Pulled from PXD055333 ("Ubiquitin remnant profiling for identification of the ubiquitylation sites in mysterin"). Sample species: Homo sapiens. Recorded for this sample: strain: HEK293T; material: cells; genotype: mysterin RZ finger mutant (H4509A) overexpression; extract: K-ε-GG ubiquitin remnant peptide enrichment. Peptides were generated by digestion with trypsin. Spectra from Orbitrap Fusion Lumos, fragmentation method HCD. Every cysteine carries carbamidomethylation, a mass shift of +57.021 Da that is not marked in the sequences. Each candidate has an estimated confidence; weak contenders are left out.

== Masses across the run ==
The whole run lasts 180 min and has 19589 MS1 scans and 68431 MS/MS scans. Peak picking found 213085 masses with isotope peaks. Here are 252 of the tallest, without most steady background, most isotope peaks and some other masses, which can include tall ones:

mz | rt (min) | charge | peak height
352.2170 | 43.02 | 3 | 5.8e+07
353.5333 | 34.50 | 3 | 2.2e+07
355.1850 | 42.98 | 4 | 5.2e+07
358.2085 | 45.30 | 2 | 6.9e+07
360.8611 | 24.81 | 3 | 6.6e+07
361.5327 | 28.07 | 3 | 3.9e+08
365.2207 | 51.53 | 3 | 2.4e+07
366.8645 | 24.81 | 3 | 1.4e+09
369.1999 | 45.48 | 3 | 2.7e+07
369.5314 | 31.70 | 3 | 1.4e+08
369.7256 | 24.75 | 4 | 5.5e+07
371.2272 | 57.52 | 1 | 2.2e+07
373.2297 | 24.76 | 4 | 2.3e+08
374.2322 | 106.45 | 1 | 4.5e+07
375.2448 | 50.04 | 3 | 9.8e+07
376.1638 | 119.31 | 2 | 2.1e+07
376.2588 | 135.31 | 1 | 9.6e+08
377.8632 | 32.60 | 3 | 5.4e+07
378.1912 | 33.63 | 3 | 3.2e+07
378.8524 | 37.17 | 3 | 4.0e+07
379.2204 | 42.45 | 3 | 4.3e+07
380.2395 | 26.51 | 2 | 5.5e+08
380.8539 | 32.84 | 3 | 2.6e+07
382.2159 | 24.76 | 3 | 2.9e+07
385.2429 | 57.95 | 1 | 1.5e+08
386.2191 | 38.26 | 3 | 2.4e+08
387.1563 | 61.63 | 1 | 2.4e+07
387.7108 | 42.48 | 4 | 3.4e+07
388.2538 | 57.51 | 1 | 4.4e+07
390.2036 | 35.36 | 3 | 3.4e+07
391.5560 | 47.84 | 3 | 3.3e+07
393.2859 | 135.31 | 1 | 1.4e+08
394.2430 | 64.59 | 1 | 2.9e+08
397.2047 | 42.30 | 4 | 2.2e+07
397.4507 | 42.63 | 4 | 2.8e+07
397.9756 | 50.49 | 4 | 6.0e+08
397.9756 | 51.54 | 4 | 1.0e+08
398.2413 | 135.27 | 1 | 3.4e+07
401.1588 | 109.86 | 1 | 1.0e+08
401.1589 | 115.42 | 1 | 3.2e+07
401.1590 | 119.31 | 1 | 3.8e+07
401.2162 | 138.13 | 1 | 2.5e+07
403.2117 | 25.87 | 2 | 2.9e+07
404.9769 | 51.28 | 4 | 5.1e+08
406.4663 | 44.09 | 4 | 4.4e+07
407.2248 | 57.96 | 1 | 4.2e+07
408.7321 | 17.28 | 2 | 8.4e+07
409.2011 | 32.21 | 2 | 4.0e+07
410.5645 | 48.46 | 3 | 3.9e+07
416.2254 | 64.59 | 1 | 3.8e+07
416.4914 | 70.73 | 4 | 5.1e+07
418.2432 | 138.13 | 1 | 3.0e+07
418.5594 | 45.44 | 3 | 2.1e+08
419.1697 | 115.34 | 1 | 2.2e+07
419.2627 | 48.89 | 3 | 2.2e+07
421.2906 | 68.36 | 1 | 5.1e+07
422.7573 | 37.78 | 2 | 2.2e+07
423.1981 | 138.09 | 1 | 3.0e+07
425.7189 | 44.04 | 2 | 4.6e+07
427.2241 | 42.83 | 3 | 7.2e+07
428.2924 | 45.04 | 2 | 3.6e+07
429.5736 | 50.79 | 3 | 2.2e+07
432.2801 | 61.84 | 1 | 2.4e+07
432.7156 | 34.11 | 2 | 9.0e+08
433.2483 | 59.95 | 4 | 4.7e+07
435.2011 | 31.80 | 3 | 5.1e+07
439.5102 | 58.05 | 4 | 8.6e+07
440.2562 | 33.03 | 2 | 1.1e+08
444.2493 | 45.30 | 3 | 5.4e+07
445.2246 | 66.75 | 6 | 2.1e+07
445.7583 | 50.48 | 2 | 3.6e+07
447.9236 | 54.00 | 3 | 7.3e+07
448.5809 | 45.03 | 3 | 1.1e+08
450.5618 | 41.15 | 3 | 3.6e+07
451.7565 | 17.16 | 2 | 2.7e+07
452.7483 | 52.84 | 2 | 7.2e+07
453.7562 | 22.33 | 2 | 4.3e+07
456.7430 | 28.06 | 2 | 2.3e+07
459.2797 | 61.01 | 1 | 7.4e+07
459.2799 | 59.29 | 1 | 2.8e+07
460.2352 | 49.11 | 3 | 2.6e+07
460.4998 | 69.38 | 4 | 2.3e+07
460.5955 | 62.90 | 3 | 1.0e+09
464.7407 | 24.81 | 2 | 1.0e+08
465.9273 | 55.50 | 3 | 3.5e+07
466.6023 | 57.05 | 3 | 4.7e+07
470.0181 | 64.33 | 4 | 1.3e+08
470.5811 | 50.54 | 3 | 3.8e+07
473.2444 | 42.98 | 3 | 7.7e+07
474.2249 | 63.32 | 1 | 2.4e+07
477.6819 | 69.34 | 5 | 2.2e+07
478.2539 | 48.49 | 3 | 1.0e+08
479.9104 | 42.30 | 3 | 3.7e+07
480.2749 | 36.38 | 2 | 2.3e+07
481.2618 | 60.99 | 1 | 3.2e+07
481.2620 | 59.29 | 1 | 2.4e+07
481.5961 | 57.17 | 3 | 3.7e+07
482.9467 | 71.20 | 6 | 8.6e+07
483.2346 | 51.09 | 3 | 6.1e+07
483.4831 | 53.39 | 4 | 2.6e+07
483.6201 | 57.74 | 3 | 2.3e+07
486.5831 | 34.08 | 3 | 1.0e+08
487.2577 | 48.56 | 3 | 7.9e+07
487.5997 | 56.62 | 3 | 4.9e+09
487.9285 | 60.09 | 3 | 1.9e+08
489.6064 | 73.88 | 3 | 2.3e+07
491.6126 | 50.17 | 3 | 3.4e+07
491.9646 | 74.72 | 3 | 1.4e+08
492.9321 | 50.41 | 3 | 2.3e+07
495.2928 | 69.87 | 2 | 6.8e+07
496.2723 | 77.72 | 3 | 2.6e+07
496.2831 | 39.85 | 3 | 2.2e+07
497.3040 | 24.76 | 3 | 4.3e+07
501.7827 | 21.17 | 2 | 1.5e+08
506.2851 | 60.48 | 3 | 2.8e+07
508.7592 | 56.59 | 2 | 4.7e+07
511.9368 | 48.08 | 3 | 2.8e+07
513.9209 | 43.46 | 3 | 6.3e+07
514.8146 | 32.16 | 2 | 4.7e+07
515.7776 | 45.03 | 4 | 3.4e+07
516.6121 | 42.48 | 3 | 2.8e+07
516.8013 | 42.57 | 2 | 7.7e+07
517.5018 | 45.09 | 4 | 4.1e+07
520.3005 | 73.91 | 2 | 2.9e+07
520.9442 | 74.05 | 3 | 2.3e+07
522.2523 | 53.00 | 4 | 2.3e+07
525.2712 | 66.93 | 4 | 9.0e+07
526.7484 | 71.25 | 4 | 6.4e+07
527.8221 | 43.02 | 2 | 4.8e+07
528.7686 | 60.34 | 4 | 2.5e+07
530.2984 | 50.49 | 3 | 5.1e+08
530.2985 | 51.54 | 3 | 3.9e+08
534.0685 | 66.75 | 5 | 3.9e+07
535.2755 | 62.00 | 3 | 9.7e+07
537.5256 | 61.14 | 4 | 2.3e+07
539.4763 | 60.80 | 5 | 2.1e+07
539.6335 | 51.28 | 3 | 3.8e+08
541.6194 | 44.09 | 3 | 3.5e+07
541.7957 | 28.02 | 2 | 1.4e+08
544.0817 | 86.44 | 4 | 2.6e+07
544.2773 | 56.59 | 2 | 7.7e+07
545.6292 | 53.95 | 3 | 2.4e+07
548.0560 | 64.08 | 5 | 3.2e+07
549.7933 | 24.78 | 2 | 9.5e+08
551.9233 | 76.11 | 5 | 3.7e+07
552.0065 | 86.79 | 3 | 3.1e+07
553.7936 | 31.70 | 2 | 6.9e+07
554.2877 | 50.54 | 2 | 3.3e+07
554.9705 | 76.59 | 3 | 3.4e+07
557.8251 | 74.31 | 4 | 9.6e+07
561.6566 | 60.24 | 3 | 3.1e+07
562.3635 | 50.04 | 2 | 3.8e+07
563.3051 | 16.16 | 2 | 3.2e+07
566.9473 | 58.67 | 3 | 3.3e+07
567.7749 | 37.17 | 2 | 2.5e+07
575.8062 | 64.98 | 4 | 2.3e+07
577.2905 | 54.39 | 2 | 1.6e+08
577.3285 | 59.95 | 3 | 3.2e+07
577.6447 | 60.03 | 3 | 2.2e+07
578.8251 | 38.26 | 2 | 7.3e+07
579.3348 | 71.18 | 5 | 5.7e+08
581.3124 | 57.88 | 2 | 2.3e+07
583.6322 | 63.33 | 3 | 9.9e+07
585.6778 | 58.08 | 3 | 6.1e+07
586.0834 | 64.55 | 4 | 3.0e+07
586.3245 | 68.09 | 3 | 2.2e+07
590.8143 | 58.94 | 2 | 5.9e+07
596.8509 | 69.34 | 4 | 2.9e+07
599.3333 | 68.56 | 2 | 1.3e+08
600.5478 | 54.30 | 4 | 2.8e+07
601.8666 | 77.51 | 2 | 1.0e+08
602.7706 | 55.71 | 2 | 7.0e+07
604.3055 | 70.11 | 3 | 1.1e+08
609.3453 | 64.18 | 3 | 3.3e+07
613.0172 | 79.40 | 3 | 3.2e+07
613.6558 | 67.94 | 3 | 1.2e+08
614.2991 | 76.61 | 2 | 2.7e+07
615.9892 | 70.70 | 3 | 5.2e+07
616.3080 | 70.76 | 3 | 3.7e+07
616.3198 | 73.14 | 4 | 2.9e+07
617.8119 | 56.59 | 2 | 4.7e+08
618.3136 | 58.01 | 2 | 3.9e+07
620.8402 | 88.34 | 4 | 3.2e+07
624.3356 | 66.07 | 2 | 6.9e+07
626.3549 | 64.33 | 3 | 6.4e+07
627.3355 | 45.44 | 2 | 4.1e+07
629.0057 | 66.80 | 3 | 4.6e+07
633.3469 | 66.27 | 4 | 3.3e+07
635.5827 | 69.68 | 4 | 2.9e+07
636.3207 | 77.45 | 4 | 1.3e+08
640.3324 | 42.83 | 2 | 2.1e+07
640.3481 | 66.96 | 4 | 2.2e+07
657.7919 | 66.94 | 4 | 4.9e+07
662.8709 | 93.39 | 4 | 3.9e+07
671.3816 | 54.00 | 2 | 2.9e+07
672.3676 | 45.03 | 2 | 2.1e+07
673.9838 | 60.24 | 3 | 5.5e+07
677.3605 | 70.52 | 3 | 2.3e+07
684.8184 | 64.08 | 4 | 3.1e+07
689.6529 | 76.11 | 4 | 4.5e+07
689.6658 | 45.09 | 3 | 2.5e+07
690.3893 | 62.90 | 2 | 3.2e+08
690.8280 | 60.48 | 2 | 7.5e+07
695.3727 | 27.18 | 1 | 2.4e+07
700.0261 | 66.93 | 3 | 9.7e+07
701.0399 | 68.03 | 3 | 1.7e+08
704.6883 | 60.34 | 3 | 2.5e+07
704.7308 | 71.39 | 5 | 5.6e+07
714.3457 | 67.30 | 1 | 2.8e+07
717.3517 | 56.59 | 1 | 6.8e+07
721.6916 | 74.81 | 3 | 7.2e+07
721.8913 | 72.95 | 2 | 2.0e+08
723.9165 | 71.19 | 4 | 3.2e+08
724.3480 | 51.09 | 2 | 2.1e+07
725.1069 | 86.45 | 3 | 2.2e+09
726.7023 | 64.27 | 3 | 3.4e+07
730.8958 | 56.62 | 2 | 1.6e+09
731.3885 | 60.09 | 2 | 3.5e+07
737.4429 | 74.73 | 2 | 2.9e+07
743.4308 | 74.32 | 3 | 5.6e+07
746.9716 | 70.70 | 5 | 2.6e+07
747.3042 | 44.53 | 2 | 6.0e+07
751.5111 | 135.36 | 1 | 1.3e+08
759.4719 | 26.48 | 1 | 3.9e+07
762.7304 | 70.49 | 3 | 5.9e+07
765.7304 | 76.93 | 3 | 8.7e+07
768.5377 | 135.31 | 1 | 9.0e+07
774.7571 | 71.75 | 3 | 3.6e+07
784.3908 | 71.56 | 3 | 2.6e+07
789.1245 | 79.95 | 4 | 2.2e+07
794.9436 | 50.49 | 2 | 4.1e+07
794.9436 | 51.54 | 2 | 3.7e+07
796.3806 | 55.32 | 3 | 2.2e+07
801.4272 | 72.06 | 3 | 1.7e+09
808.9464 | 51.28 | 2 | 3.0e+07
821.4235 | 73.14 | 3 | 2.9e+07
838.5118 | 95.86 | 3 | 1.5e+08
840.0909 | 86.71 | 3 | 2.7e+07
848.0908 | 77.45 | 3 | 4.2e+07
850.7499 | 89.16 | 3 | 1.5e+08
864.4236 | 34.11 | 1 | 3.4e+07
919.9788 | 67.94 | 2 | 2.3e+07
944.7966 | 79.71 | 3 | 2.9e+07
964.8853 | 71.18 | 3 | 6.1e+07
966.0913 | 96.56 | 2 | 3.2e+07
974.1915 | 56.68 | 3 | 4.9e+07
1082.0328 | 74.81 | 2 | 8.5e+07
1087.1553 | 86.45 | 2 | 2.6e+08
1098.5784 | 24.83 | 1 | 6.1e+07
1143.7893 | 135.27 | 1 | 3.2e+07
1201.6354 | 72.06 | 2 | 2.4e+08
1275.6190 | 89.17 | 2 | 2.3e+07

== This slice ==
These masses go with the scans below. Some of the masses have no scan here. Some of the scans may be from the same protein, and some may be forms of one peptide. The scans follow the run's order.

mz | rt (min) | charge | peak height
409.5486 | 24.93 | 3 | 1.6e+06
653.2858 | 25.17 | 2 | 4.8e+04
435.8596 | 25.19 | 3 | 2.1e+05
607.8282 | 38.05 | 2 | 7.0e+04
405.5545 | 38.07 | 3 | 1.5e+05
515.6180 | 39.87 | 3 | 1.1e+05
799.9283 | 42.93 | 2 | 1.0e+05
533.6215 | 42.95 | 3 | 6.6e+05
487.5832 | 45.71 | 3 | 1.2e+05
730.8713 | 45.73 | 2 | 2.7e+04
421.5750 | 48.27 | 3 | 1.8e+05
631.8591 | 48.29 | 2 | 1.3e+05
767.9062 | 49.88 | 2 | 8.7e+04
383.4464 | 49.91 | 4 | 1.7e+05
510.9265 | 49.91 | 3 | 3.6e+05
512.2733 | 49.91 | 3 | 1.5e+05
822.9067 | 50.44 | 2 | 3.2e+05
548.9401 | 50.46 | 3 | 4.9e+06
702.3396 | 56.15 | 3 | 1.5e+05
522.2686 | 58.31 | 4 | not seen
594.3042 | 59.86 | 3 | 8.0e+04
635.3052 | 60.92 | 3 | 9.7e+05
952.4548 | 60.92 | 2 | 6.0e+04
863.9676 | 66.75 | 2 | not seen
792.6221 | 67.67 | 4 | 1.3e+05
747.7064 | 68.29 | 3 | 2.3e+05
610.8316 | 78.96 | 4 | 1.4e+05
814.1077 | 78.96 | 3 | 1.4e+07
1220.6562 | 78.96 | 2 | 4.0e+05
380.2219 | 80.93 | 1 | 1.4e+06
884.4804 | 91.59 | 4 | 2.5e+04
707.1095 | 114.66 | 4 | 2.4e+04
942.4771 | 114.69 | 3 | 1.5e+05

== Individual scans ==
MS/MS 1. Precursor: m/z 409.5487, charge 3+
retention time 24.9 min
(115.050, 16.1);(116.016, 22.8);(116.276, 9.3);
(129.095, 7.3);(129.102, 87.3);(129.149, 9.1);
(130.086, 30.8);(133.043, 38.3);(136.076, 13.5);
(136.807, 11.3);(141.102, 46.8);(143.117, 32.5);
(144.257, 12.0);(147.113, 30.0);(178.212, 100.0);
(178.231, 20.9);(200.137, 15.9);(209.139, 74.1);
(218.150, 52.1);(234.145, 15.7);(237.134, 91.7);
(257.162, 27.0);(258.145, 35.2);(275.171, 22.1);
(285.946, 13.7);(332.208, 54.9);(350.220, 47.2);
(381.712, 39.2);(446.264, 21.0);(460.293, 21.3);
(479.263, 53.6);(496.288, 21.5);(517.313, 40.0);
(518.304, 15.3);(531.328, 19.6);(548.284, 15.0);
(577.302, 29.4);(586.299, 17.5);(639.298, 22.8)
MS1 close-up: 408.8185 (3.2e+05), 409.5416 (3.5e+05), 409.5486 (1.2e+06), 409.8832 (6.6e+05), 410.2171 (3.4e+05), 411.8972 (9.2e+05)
Annotation:
ion	m/z
b2+	237.13
y1-H2O+	129.10
a2+	209.14
b3-H2O+	332.21
b4+	479.26
b3+	350.22
y3+	517.31
Imm-C(cam)	133.04
y2-NH3+	258.15
y1-NH3+	130.09
y1+	147.11
y2-H2O+	257.16
b5+	639.30
y2+	275.17
Possible peptides:
1) HVIECAK(gg)QK | 0.99
Protein: DNA mismatch repair protein Msh2 (MSH2, P43246)

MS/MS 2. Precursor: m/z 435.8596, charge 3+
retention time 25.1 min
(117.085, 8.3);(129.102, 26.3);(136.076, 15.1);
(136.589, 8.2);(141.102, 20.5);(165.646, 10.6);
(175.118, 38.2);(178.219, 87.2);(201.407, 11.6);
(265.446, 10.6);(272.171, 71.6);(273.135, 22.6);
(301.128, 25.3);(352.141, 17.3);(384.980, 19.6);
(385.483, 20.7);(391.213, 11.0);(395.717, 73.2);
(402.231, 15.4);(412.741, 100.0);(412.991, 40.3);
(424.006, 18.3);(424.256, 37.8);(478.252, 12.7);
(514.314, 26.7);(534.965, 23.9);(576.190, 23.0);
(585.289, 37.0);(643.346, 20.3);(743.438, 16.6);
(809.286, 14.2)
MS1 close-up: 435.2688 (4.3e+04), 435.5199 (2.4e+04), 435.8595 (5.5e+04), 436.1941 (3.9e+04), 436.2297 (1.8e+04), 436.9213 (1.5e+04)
Annotation:
ion	m/z
y2+	272.17
y1+	175.12
y3+	514.31
b2+	301.13
b4+	576.19
a2+	273.14
y4+	643.35
Imm-Y	136.08
y2++	136.59
Possible peptides:
1) HYCDSEK(gg)PR | 0.99
Protein: Testin (TES, Q9UGI8)

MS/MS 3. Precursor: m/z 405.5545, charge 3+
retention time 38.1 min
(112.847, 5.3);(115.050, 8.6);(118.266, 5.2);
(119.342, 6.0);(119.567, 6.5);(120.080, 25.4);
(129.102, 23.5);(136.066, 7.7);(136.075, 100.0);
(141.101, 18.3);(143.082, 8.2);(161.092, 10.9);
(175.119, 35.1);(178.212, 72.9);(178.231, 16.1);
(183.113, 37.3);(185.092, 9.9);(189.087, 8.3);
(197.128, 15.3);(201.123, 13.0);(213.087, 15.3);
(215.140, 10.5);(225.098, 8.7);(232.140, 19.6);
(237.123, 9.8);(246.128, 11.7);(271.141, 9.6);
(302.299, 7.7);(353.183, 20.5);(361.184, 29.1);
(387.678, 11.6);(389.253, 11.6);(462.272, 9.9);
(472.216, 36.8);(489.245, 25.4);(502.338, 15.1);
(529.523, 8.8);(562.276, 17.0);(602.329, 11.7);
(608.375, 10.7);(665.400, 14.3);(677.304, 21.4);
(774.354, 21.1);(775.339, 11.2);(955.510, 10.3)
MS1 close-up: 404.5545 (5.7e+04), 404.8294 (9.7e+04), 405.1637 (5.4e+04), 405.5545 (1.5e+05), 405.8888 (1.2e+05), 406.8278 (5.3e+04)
Annotation:
ion	m/z
y4-NH3+	472.22
y1+	175.12
y3+	361.18
y4+	489.25
b3-H2O+	353.18
y2+	232.14
y5+	602.33
a2+	215.14
y7-NH3+	955.51
Possible peptides:
1) ELQK(gg)LQEGR | 0.99
Protein: Fanconi anemia group A protein (FANCA, O15360)

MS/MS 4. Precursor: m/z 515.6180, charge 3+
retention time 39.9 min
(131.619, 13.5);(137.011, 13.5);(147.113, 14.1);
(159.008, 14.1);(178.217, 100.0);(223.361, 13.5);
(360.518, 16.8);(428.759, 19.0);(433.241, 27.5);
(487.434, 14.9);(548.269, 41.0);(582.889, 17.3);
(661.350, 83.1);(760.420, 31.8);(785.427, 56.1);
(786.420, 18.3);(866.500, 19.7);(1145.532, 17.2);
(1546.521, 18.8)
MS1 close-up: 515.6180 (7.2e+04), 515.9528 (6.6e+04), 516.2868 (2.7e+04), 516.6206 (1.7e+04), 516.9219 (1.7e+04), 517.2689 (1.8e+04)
Annotation:
ion	m/z
y6+	661.35
b6+	785.43
y5+	548.27
y7+	760.42
y4+	433.24
y1+	147.11
Possible peptides:
1) RLK(gg)DSAVLDQSAK | 0.90
Protein: Rab11 family-interacting protein 5 (RAB11FIP5, Q9BXF6)

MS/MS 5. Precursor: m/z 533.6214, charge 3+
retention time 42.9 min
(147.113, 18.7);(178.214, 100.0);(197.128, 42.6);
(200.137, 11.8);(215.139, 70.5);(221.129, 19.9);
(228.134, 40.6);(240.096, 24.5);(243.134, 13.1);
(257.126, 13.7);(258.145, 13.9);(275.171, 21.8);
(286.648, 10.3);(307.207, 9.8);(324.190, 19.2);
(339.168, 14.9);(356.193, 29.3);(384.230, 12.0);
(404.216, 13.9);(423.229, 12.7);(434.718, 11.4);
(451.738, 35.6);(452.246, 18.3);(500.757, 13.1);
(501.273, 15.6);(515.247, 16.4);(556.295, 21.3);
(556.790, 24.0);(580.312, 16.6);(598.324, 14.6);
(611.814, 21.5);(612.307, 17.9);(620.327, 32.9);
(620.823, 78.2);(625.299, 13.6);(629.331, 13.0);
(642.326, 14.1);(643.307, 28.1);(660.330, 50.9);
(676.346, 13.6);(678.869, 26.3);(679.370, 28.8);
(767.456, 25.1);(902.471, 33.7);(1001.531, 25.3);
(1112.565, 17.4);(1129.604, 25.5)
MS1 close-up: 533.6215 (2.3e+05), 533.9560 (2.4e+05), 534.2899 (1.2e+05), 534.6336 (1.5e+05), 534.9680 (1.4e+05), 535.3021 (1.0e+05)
Annotation:
ion	m/z
y9-NH3++	620.82
a2+	215.14
y5+	660.33
internal-VQ	228.13
y6++	451.74
y6+	902.47
y9-H2O++	620.33
internal-VQQ	356.19
b6-H2O+	679.37
y5-NH3+	643.31
y10++	678.87
y8+	1129.60
y7+	1001.53
y8-NH3++	556.79
y2+	275.17
y8-H2O++	556.30
b3-H2O+	324.19
y1+	147.11
b4-H2O+	452.25
y8-NH3+	1112.57
b5-H2O+	580.31
y4-NH3+	515.25
y7++	501.27
b5+	598.32
y5-H2O+	642.33
y2-NH3+	258.15
y3+	404.22
internal-QQ	257.13
b2+	243.13
y9++	629.33
internal-VQ-CO	200.14
Possible peptides:
1) EIVQQVK(gg)QQEQK | 0.99
Protein: Insulin-like growth factor 2 mRNA-binding protein 2 (IGF2BP2, Q9Y6M1)

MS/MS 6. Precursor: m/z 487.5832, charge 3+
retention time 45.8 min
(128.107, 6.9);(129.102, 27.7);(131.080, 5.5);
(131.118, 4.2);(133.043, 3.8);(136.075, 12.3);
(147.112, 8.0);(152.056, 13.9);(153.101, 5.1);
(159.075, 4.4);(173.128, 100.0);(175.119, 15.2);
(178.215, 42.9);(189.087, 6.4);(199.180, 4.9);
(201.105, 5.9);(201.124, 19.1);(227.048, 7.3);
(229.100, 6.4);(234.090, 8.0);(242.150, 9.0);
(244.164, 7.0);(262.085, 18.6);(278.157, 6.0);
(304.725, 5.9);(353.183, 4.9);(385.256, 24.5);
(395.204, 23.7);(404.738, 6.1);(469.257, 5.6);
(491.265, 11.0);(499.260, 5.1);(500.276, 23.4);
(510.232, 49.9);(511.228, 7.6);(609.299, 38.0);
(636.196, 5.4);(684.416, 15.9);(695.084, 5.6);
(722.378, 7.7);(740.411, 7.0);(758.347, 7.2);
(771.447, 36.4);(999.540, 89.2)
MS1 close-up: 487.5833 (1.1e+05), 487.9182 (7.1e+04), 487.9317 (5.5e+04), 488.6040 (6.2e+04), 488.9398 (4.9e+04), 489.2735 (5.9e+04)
Annotation:
ion	m/z
a2+	173.13
y8+	999.54
y6+	771.45
y3+	385.26
y8++	500.28
b2+	201.12
internal-TC	262.09
y5+	684.42
y1+	175.12
y8-H2O++	491.27
internal-TC-CO	234.09
internal-PM	229.10
internal-PM-CO	201.11
Imm-C(cam)	133.04
Possible peptides:
1) TVTCPMSGK(gg)PLR | 0.99
Protein: Nitric oxide synthase-interacting protein (NOSIP, Q9Y314)

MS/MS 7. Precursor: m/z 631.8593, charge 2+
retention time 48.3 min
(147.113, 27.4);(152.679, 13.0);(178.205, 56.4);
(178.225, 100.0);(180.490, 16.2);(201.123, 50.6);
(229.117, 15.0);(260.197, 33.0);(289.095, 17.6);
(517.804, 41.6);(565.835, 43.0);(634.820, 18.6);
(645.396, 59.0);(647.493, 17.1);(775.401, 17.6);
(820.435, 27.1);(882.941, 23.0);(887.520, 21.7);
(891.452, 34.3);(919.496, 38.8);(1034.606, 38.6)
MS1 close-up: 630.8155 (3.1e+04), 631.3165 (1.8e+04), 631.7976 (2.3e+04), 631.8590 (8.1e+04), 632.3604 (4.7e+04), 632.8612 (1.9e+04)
Annotation:
ion	m/z
y6+	645.40
a2+	201.12
y8++	517.80
y8+	1034.61
y2+	260.20
y1+	147.11
y7+	887.52
b2+	229.12
Possible peptides:
1) EVFK(gg)TQGVIK | 0.90
Protein: DNA mismatch repair protein Msh2 (MSH2, P43246)

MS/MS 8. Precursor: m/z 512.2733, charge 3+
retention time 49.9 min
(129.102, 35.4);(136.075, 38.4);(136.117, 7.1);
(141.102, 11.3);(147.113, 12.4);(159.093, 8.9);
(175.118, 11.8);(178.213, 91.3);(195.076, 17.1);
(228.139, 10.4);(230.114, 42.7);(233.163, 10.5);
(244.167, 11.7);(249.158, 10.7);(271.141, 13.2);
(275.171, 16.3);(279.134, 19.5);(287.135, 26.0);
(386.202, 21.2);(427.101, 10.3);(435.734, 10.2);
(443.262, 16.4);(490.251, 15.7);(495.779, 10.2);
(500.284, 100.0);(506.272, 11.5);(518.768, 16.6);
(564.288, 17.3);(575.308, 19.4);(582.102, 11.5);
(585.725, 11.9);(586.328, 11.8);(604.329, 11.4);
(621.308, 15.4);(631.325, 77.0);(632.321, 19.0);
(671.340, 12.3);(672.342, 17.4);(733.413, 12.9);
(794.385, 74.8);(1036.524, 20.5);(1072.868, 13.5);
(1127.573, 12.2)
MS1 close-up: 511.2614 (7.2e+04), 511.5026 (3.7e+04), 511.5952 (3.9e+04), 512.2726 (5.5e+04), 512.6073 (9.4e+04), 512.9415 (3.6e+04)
Annotation:
ion	m/z
y6+	500.28
y7+	631.33
y8+	794.39
b2+	230.11
Imm-Y	136.08
y1-H2O+	129.10
b3+	287.14
b4+	386.20
y9+	1036.52
y10++	575.31
y9++	518.77
y5+	443.26
y3+	275.17
y1+	147.11
precursor-H2O+++	506.27
Possible peptides:
1) TQGVIK(gg)YMGPAGAK | 0.99
Protein: DNA mismatch repair protein Msh2 (MSH2, P43246)

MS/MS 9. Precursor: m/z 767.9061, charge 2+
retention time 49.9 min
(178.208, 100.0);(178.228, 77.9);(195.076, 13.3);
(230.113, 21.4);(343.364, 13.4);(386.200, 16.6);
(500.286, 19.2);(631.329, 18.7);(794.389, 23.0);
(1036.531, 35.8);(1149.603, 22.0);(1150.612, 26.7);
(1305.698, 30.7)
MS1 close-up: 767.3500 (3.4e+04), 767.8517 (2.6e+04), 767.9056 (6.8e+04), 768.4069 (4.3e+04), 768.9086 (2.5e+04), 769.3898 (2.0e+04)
Same neutral mass as scan 8, at another charge and at about the same time. Recurring here: that scan's b2+, b4+, y6+, y7+, y8+ and y9+.
Annotation:
ion	m/z
y9+	1036.53
y12+	1305.70
y10+ isotope	1150.61
y8+	794.39
y10+	1149.60
b2+	230.11
y6+	500.29
y7+	631.33
b4+	386.20
Possible peptides:
1) TQGVIK(gg)YMGPAGAK | 0.90
Protein: DNA mismatch repair protein Msh2 (MSH2, P43246)

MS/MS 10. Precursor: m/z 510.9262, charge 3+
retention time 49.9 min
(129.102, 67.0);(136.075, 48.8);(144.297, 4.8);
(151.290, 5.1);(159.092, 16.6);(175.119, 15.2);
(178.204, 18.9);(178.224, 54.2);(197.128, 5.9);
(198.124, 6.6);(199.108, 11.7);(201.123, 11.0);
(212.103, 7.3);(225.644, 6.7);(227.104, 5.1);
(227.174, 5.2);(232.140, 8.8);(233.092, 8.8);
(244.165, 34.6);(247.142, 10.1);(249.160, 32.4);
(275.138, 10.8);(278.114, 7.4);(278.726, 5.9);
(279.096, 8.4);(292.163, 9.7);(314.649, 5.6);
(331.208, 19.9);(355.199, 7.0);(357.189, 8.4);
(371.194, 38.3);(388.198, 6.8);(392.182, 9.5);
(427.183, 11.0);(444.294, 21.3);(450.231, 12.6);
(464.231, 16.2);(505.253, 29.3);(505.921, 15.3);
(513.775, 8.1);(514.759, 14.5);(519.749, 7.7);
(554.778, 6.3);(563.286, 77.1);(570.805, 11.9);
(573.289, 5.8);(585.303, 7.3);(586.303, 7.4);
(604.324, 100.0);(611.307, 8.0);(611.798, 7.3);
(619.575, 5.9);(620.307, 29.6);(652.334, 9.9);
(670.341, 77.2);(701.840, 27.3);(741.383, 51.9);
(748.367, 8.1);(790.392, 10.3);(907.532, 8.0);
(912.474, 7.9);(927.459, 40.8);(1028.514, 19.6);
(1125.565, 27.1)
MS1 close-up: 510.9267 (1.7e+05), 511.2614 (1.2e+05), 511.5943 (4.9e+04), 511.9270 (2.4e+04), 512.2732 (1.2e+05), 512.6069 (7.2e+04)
Annotation:
ion	m/z
y5+	604.32
y9++	563.29
y6+	741.38
Imm-Y	136.08
b7+	927.46
y6++	371.19
y10++	620.31
precursor-NH3+++	505.25
y11++	701.84
y9+	1125.57
y4+	444.29
y3+	331.21
y8+	1028.51
Imm-W	159.09
b7++	464.23
y1+	175.12
y8++	514.76
internal-PT	199.11
b2-NH3+	275.14
b6+	790.39
b2+	292.16
y2+	232.14
y10-H2O++	611.31
b5-H2O+	586.30
internal-YN	278.11
internal-NP	212.10
y10-NH3++	611.80
b3-H2O+	388.20
y9-NH3++	554.78
Possible peptides:
1) KYNPTWHCIVGR | 0.99
Protein: Dynein light chain 1, cytoplasmic (DYNLL1, P63167) (or a close relative)

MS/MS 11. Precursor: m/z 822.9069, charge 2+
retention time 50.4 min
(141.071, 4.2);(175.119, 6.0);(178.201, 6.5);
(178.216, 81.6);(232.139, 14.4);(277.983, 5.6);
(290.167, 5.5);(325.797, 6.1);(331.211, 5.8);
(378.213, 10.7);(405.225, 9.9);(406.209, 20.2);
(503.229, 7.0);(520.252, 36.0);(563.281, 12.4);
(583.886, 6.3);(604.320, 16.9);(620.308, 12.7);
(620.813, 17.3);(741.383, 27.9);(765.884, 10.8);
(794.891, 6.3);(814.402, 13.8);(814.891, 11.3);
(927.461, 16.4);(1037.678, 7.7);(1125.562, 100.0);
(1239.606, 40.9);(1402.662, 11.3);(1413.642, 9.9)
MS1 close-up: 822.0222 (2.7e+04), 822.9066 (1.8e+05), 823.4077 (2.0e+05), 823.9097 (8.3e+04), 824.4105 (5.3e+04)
Relative to scan 10, this peptide measures about 114.04 Da heavier. Shared peaks include that scan's y1+, y2+, y3+, y5+, y6+, y9+, y9++ and y10++. Moved by the same mass: scan 10's b2+ to 406.21.
Annotation:
ion	m/z
y9+	1125.56
y10+	1239.61
b3+	520.25
y6+	741.38
b2+	406.21
y10++ isotope	620.81
y5+	604.32
y7+	927.46
y2+	232.14
precursor-NH3++	814.40
y10++	620.31
y9++	563.28
y11+	1402.66
a2+	378.21
b3-NH3+	503.23
y1+	175.12
y3+	331.21
Possible peptides:
1) K(gg)YNPTWHCIVGR | 0.99
Protein: Dynein light chain 1, cytoplasmic (DYNLL1, P63167) (or a close relative)

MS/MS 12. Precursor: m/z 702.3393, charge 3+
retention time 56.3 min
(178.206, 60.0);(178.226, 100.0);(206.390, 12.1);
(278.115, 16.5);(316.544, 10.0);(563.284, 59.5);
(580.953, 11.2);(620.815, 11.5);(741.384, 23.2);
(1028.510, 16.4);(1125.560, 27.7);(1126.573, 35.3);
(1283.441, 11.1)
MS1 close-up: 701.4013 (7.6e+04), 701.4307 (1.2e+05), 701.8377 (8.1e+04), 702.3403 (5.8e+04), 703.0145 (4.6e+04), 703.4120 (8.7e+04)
Annotation: -
Possible peptides: not identified

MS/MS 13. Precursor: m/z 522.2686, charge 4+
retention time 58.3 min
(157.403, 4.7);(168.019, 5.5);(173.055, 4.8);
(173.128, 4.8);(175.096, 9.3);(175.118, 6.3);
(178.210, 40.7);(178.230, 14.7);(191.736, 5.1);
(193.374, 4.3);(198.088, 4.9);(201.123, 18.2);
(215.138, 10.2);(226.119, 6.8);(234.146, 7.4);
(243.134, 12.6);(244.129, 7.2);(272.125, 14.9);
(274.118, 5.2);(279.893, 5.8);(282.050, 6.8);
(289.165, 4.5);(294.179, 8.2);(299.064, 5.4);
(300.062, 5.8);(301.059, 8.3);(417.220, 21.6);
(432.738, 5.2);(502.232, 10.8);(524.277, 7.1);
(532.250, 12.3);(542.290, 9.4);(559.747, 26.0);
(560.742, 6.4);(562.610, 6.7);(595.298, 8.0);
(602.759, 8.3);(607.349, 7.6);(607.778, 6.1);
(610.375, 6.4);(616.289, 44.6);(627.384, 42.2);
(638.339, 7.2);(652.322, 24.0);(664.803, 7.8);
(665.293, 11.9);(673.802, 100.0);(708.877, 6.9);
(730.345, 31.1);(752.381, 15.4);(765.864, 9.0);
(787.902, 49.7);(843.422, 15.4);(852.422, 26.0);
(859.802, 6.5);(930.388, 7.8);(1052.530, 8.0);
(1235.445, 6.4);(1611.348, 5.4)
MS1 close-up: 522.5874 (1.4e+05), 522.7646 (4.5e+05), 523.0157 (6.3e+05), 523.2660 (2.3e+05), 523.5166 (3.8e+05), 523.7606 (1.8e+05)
Annotation:
ion	m/z
y11++	673.80
y10++	616.29
b5+	627.38
y12++	730.35
y9++	559.75
y3+	417.22
internal-SL	201.12
y4+	532.25
y11-NH3++	665.29
y8++	502.23
y13++	765.86
y11-H2O++	664.80
y1+	175.12
y10-NH3++	607.78
internal-SL-CO	173.13
y2+	289.17
Possible peptides:
1) LK(gg)SLALDIDRDAEDQNR | 0.99
Protein: BET1-like protein (BET1L, Q9NYM9)

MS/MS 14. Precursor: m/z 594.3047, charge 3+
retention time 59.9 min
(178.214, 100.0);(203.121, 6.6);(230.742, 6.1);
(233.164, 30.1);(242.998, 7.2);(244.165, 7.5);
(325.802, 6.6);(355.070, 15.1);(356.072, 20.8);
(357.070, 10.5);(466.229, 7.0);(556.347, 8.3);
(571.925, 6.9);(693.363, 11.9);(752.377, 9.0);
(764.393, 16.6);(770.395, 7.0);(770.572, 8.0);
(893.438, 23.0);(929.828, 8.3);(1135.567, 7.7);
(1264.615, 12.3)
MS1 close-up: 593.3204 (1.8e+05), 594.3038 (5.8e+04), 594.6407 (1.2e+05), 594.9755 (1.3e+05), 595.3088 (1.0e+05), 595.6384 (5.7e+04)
Annotation:
ion	m/z
y7+	893.44
y5+	693.36
b11++	752.38
Possible peptides:
1) RLK(gg)TQM(ox)AEVRCMK | 0.70
Protein: E3 ubiquitin-protein ligase TRIM37 (TRIM37, O94972), if the peptide is right

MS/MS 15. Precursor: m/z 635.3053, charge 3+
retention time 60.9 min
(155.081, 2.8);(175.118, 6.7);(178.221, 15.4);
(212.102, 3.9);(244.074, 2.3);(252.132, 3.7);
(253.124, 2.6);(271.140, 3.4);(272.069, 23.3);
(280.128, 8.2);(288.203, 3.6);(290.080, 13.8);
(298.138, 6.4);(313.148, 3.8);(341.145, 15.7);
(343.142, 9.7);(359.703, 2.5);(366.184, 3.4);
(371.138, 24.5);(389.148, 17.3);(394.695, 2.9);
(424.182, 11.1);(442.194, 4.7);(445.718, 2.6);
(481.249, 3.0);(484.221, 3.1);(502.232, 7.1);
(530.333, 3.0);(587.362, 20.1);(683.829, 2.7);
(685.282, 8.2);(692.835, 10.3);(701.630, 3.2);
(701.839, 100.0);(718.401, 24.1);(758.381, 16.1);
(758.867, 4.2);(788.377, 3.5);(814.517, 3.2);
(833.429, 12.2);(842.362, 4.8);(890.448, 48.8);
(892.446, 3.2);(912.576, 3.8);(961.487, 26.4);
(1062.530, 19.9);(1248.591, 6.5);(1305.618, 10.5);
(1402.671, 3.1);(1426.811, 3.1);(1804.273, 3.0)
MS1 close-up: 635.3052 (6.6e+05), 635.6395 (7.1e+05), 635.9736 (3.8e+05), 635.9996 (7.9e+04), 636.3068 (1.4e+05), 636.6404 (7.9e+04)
Annotation:
ion	m/z
y13++	701.84
y7+	890.45
y8+	961.49
b3-H2O+	371.14
y5+	718.40
b2-H2O+	272.07
y4+	587.36
y9+	1062.53
b3+	389.15
y14++	758.38
internal-PGGE	341.15
b2+	290.08
y6+	833.43
y12+	1305.62
y13-H2O++	692.84
b4+	502.23
y1+	175.12
y11+	1248.59
b8+	842.36
internal-PGGET	442.19
internal-PGG	212.10
y2+	288.20
y13+	1402.67
b4-H2O+	484.22
y8++	481.25
internal-PG	155.08
y5++	359.70
Possible peptides:
1) ECVLPGGETAGDMGK(gg)LR | 0.99
Protein: DNA mismatch repair protein Msh2 (MSH2, P43246)

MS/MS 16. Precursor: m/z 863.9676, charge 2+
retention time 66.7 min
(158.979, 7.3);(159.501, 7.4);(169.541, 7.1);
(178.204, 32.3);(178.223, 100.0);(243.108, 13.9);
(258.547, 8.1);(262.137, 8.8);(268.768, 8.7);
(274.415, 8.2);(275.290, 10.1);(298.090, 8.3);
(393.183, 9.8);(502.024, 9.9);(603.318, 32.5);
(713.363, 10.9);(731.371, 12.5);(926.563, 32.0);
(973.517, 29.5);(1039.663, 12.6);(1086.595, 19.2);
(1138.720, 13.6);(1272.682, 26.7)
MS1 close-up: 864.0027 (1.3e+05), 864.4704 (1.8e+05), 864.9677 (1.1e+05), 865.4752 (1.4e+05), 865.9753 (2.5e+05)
Annotation:
ion	m/z
y5+	603.32
y7+	973.52
y9+	1272.68
y8+	1086.60
y6+	731.37
y6-H2O+	713.36
y3+	393.18
y2+	262.14
Possible peptides:
1) LVNQWIK(gg)QPLMDK | 0.99
Protein: DNA mismatch repair protein Msh2 (MSH2, P43246)

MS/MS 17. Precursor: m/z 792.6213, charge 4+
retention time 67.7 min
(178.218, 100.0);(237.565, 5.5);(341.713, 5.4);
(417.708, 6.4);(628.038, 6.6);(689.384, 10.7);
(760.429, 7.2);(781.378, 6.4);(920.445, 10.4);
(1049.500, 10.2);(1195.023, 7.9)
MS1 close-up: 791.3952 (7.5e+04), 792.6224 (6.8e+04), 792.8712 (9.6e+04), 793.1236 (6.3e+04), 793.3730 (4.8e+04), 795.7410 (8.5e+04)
Annotation:
ion	m/z
y6+	689.38
y8+	920.45
y9+	1049.50
y7+	760.43
b13++	781.38
Possible peptides:
1) KAVIK(gg)NADMSEEMQQDSVECATQALEK | 0.30
2) K(gg)AVIKNADMSEEMQQDSVECATQALEK | 0.30
The site of the modification is ambiguous.
Protein: Dynein light chain 1, cytoplasmic (DYNLL1, P63167), if the peptide is right

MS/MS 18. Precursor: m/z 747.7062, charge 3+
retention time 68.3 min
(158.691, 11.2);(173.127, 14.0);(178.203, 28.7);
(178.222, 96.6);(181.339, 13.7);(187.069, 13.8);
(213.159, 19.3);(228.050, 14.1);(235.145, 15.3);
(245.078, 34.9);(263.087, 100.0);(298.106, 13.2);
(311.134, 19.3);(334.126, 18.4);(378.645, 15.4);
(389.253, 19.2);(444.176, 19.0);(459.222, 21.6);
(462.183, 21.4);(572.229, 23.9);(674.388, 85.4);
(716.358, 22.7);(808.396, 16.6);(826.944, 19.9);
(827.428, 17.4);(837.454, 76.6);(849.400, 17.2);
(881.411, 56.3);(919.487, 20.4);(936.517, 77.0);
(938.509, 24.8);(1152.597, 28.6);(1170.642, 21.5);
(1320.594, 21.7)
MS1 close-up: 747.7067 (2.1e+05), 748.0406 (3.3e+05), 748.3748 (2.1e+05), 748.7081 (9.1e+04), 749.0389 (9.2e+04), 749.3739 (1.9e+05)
Annotation:
ion	m/z
y2+	263.09
b6+	674.39
b8+	936.52
b7+	837.45
y2-H2O+	245.08
b10+	1152.60
y5-H2O+	572.23
internal-SEK(gg)	459.22
y4+	462.18
b8-NH3+	919.49
b3+	389.25
y4-H2O+	444.18
y3+	334.13
internal-AD	187.07
Possible peptides:
1) KFLDGIYVSEK(gg)GTVQQADE | 0.90
Protein: Large ribosomal subunit protein uL6 (RPL9, P32969)

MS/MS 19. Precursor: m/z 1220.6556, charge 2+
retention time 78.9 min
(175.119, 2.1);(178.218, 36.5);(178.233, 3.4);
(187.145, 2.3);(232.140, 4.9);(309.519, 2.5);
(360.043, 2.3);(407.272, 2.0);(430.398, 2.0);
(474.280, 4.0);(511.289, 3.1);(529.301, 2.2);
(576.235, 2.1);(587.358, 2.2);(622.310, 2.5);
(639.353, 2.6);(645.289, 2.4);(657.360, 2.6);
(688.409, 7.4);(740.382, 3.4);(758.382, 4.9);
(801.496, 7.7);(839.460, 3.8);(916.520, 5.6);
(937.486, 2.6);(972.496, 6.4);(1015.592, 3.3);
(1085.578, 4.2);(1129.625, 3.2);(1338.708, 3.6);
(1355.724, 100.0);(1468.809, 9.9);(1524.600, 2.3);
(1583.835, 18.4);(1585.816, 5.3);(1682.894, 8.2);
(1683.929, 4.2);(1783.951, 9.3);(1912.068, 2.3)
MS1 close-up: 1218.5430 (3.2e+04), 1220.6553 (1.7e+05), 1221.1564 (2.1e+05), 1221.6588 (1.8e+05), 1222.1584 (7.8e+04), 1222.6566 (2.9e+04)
Annotation:
ion	m/z
y11+	1355.72
y13+	1583.84
y12+	1468.81
y15+	1783.95
y14+	1682.89
y6+	801.50
y5+	688.41
b9+	972.50
y7+	916.52
y2+	232.14
b10+	1085.58
y3+	474.28
b8-H2O+	839.46
y11-NH3+	1338.71
b7-H2O+	740.38
y8+	1015.59
y9+	1129.63
b5-H2O+	511.29
b6-H2O+	639.35
b6+	657.36
a2+	187.15
b5+	529.30
y4+	587.36
y1+	175.12
Possible peptides:
1) TILSNQTVDIPENVDITLK(gg)GR | 0.99
Protein: Large ribosomal subunit protein uL6 (RPL9, P32969)

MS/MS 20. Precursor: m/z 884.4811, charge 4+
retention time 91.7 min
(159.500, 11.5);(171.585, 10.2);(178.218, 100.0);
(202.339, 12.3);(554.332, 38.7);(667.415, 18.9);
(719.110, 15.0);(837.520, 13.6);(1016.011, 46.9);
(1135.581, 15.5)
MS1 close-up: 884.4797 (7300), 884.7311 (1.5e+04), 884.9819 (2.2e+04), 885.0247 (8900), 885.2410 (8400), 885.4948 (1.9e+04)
Annotation:
ion	m/z
b17++	1016.01
y6+	554.33
y7+	667.42
y9+	837.52
Possible peptides:
1) YIK(gg)QTSAILQQHYGGDIPASVAELVALPGVGPK | 0.60
Protein: Endonuclease III-like protein 1 (NTHL1, P78549), if the peptide is right

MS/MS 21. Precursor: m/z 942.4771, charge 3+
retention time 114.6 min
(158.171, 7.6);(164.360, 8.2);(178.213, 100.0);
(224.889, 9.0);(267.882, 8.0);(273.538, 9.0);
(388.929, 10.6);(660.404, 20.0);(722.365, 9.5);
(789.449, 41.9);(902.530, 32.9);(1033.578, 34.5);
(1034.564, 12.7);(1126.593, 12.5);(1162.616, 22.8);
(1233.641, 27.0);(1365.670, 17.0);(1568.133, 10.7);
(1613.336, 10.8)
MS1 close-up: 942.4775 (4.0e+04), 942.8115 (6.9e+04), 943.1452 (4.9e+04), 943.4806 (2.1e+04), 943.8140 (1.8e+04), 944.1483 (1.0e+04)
Annotation:
ion	m/z
y7+	789.45
y9+	1033.58
y8+	902.53
y11+	1233.64
y10+	1162.62
y6+	660.40
b11+	1126.59
b14-H2O++	722.37
Possible peptides:
1) VGAGDSQLK(gg)GVSTFMAEMLETASILR | 0.90
Protein: DNA mismatch repair protein Msh2 (MSH2, P43246)

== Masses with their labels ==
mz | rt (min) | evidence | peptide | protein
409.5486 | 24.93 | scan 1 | HVIECAK(gg)QK | MSH2
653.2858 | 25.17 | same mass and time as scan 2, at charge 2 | HYCDSEK(gg)PR | TES
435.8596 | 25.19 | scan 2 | HYCDSEK(gg)PR | TES
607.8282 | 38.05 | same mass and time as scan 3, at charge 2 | ELQK(gg)LQEGR | FANCA
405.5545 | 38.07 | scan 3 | ELQK(gg)LQEGR | FANCA
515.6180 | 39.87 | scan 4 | RLK(gg)DSAVLDQSAK | RAB11FIP5
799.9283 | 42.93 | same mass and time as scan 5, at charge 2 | EIVQQVK(gg)QQEQK | IGF2BP2
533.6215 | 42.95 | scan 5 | EIVQQVK(gg)QQEQK | IGF2BP2
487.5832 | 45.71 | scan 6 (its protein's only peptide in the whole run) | TVTCPMSGK(gg)PLR | NOSIP (rests on one peptide)
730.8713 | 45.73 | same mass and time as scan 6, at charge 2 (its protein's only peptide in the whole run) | TVTCPMSGK(gg)PLR | NOSIP (rests on one peptide)
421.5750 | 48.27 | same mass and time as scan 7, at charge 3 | EVFK(gg)TQGVIK | MSH2
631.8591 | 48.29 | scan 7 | EVFK(gg)TQGVIK | MSH2
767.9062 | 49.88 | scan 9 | TQGVIK(gg)YMGPAGAK | MSH2
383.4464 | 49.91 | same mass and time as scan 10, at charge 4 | KYNPTWHCIVGR | DYNLL1 (or a close relative)
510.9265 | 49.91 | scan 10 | KYNPTWHCIVGR | DYNLL1 (or a close relative)
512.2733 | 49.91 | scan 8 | TQGVIK(gg)YMGPAGAK | MSH2
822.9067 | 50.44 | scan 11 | K(gg)YNPTWHCIVGR | DYNLL1 (or a close relative)
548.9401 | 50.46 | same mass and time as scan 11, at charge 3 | K(gg)YNPTWHCIVGR | DYNLL1 (or a close relative)
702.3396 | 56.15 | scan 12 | unknown | -
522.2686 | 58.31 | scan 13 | LK(gg)SLALDIDRDAEDQNR | BET1L
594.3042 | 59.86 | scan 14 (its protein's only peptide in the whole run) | RLK(gg)TQM(ox)AEVRCMK (uncertain) | TRIM37, if the peptide is right (rests on one peptide)
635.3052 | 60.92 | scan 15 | ECVLPGGETAGDMGK(gg)LR | MSH2
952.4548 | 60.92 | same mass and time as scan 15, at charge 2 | ECVLPGGETAGDMGK(gg)LR | MSH2
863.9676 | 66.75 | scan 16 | LVNQWIK(gg)QPLMDK | MSH2
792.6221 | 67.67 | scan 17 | KAVIK(gg)NADMSEEMQQDSVECATQALEK (only a guess) | DYNLL1, if the peptide is right
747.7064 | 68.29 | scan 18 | KFLDGIYVSEK(gg)GTVQQADE | RPL9
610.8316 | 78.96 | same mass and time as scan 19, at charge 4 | TILSNQTVDIPENVDITLK(gg)GR | RPL9
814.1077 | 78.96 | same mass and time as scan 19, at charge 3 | TILSNQTVDIPENVDITLK(gg)GR | RPL9
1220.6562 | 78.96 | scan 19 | TILSNQTVDIPENVDITLK(gg)GR | RPL9
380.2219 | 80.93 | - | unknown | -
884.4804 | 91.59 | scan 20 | YIK(gg)QTSAILQQHYGGDIPASVAELVALPGVGPK (uncertain) | NTHL1, if the peptide is right
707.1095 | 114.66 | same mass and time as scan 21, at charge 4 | VGAGDSQLK(gg)GVSTFMAEMLETASILR | MSH2
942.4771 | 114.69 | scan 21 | VGAGDSQLK(gg)GVSTFMAEMLETASILR | MSH2

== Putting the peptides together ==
- Scans 1, 7, 8, 9, 15, 16 and 21: 6 peptides of DNA mismatch repair protein Msh2 (MSH2, P43246). These scans cover residues 56-73, 198-214, 341-353, 712-737 and 839-847 of its 934 residues.
- Scans 18 and 19: 2 peptides of Large ribosomal subunit protein uL6 (RPL9, P32969). These scans cover residues 3-23 and 174-192 of its 192 residues.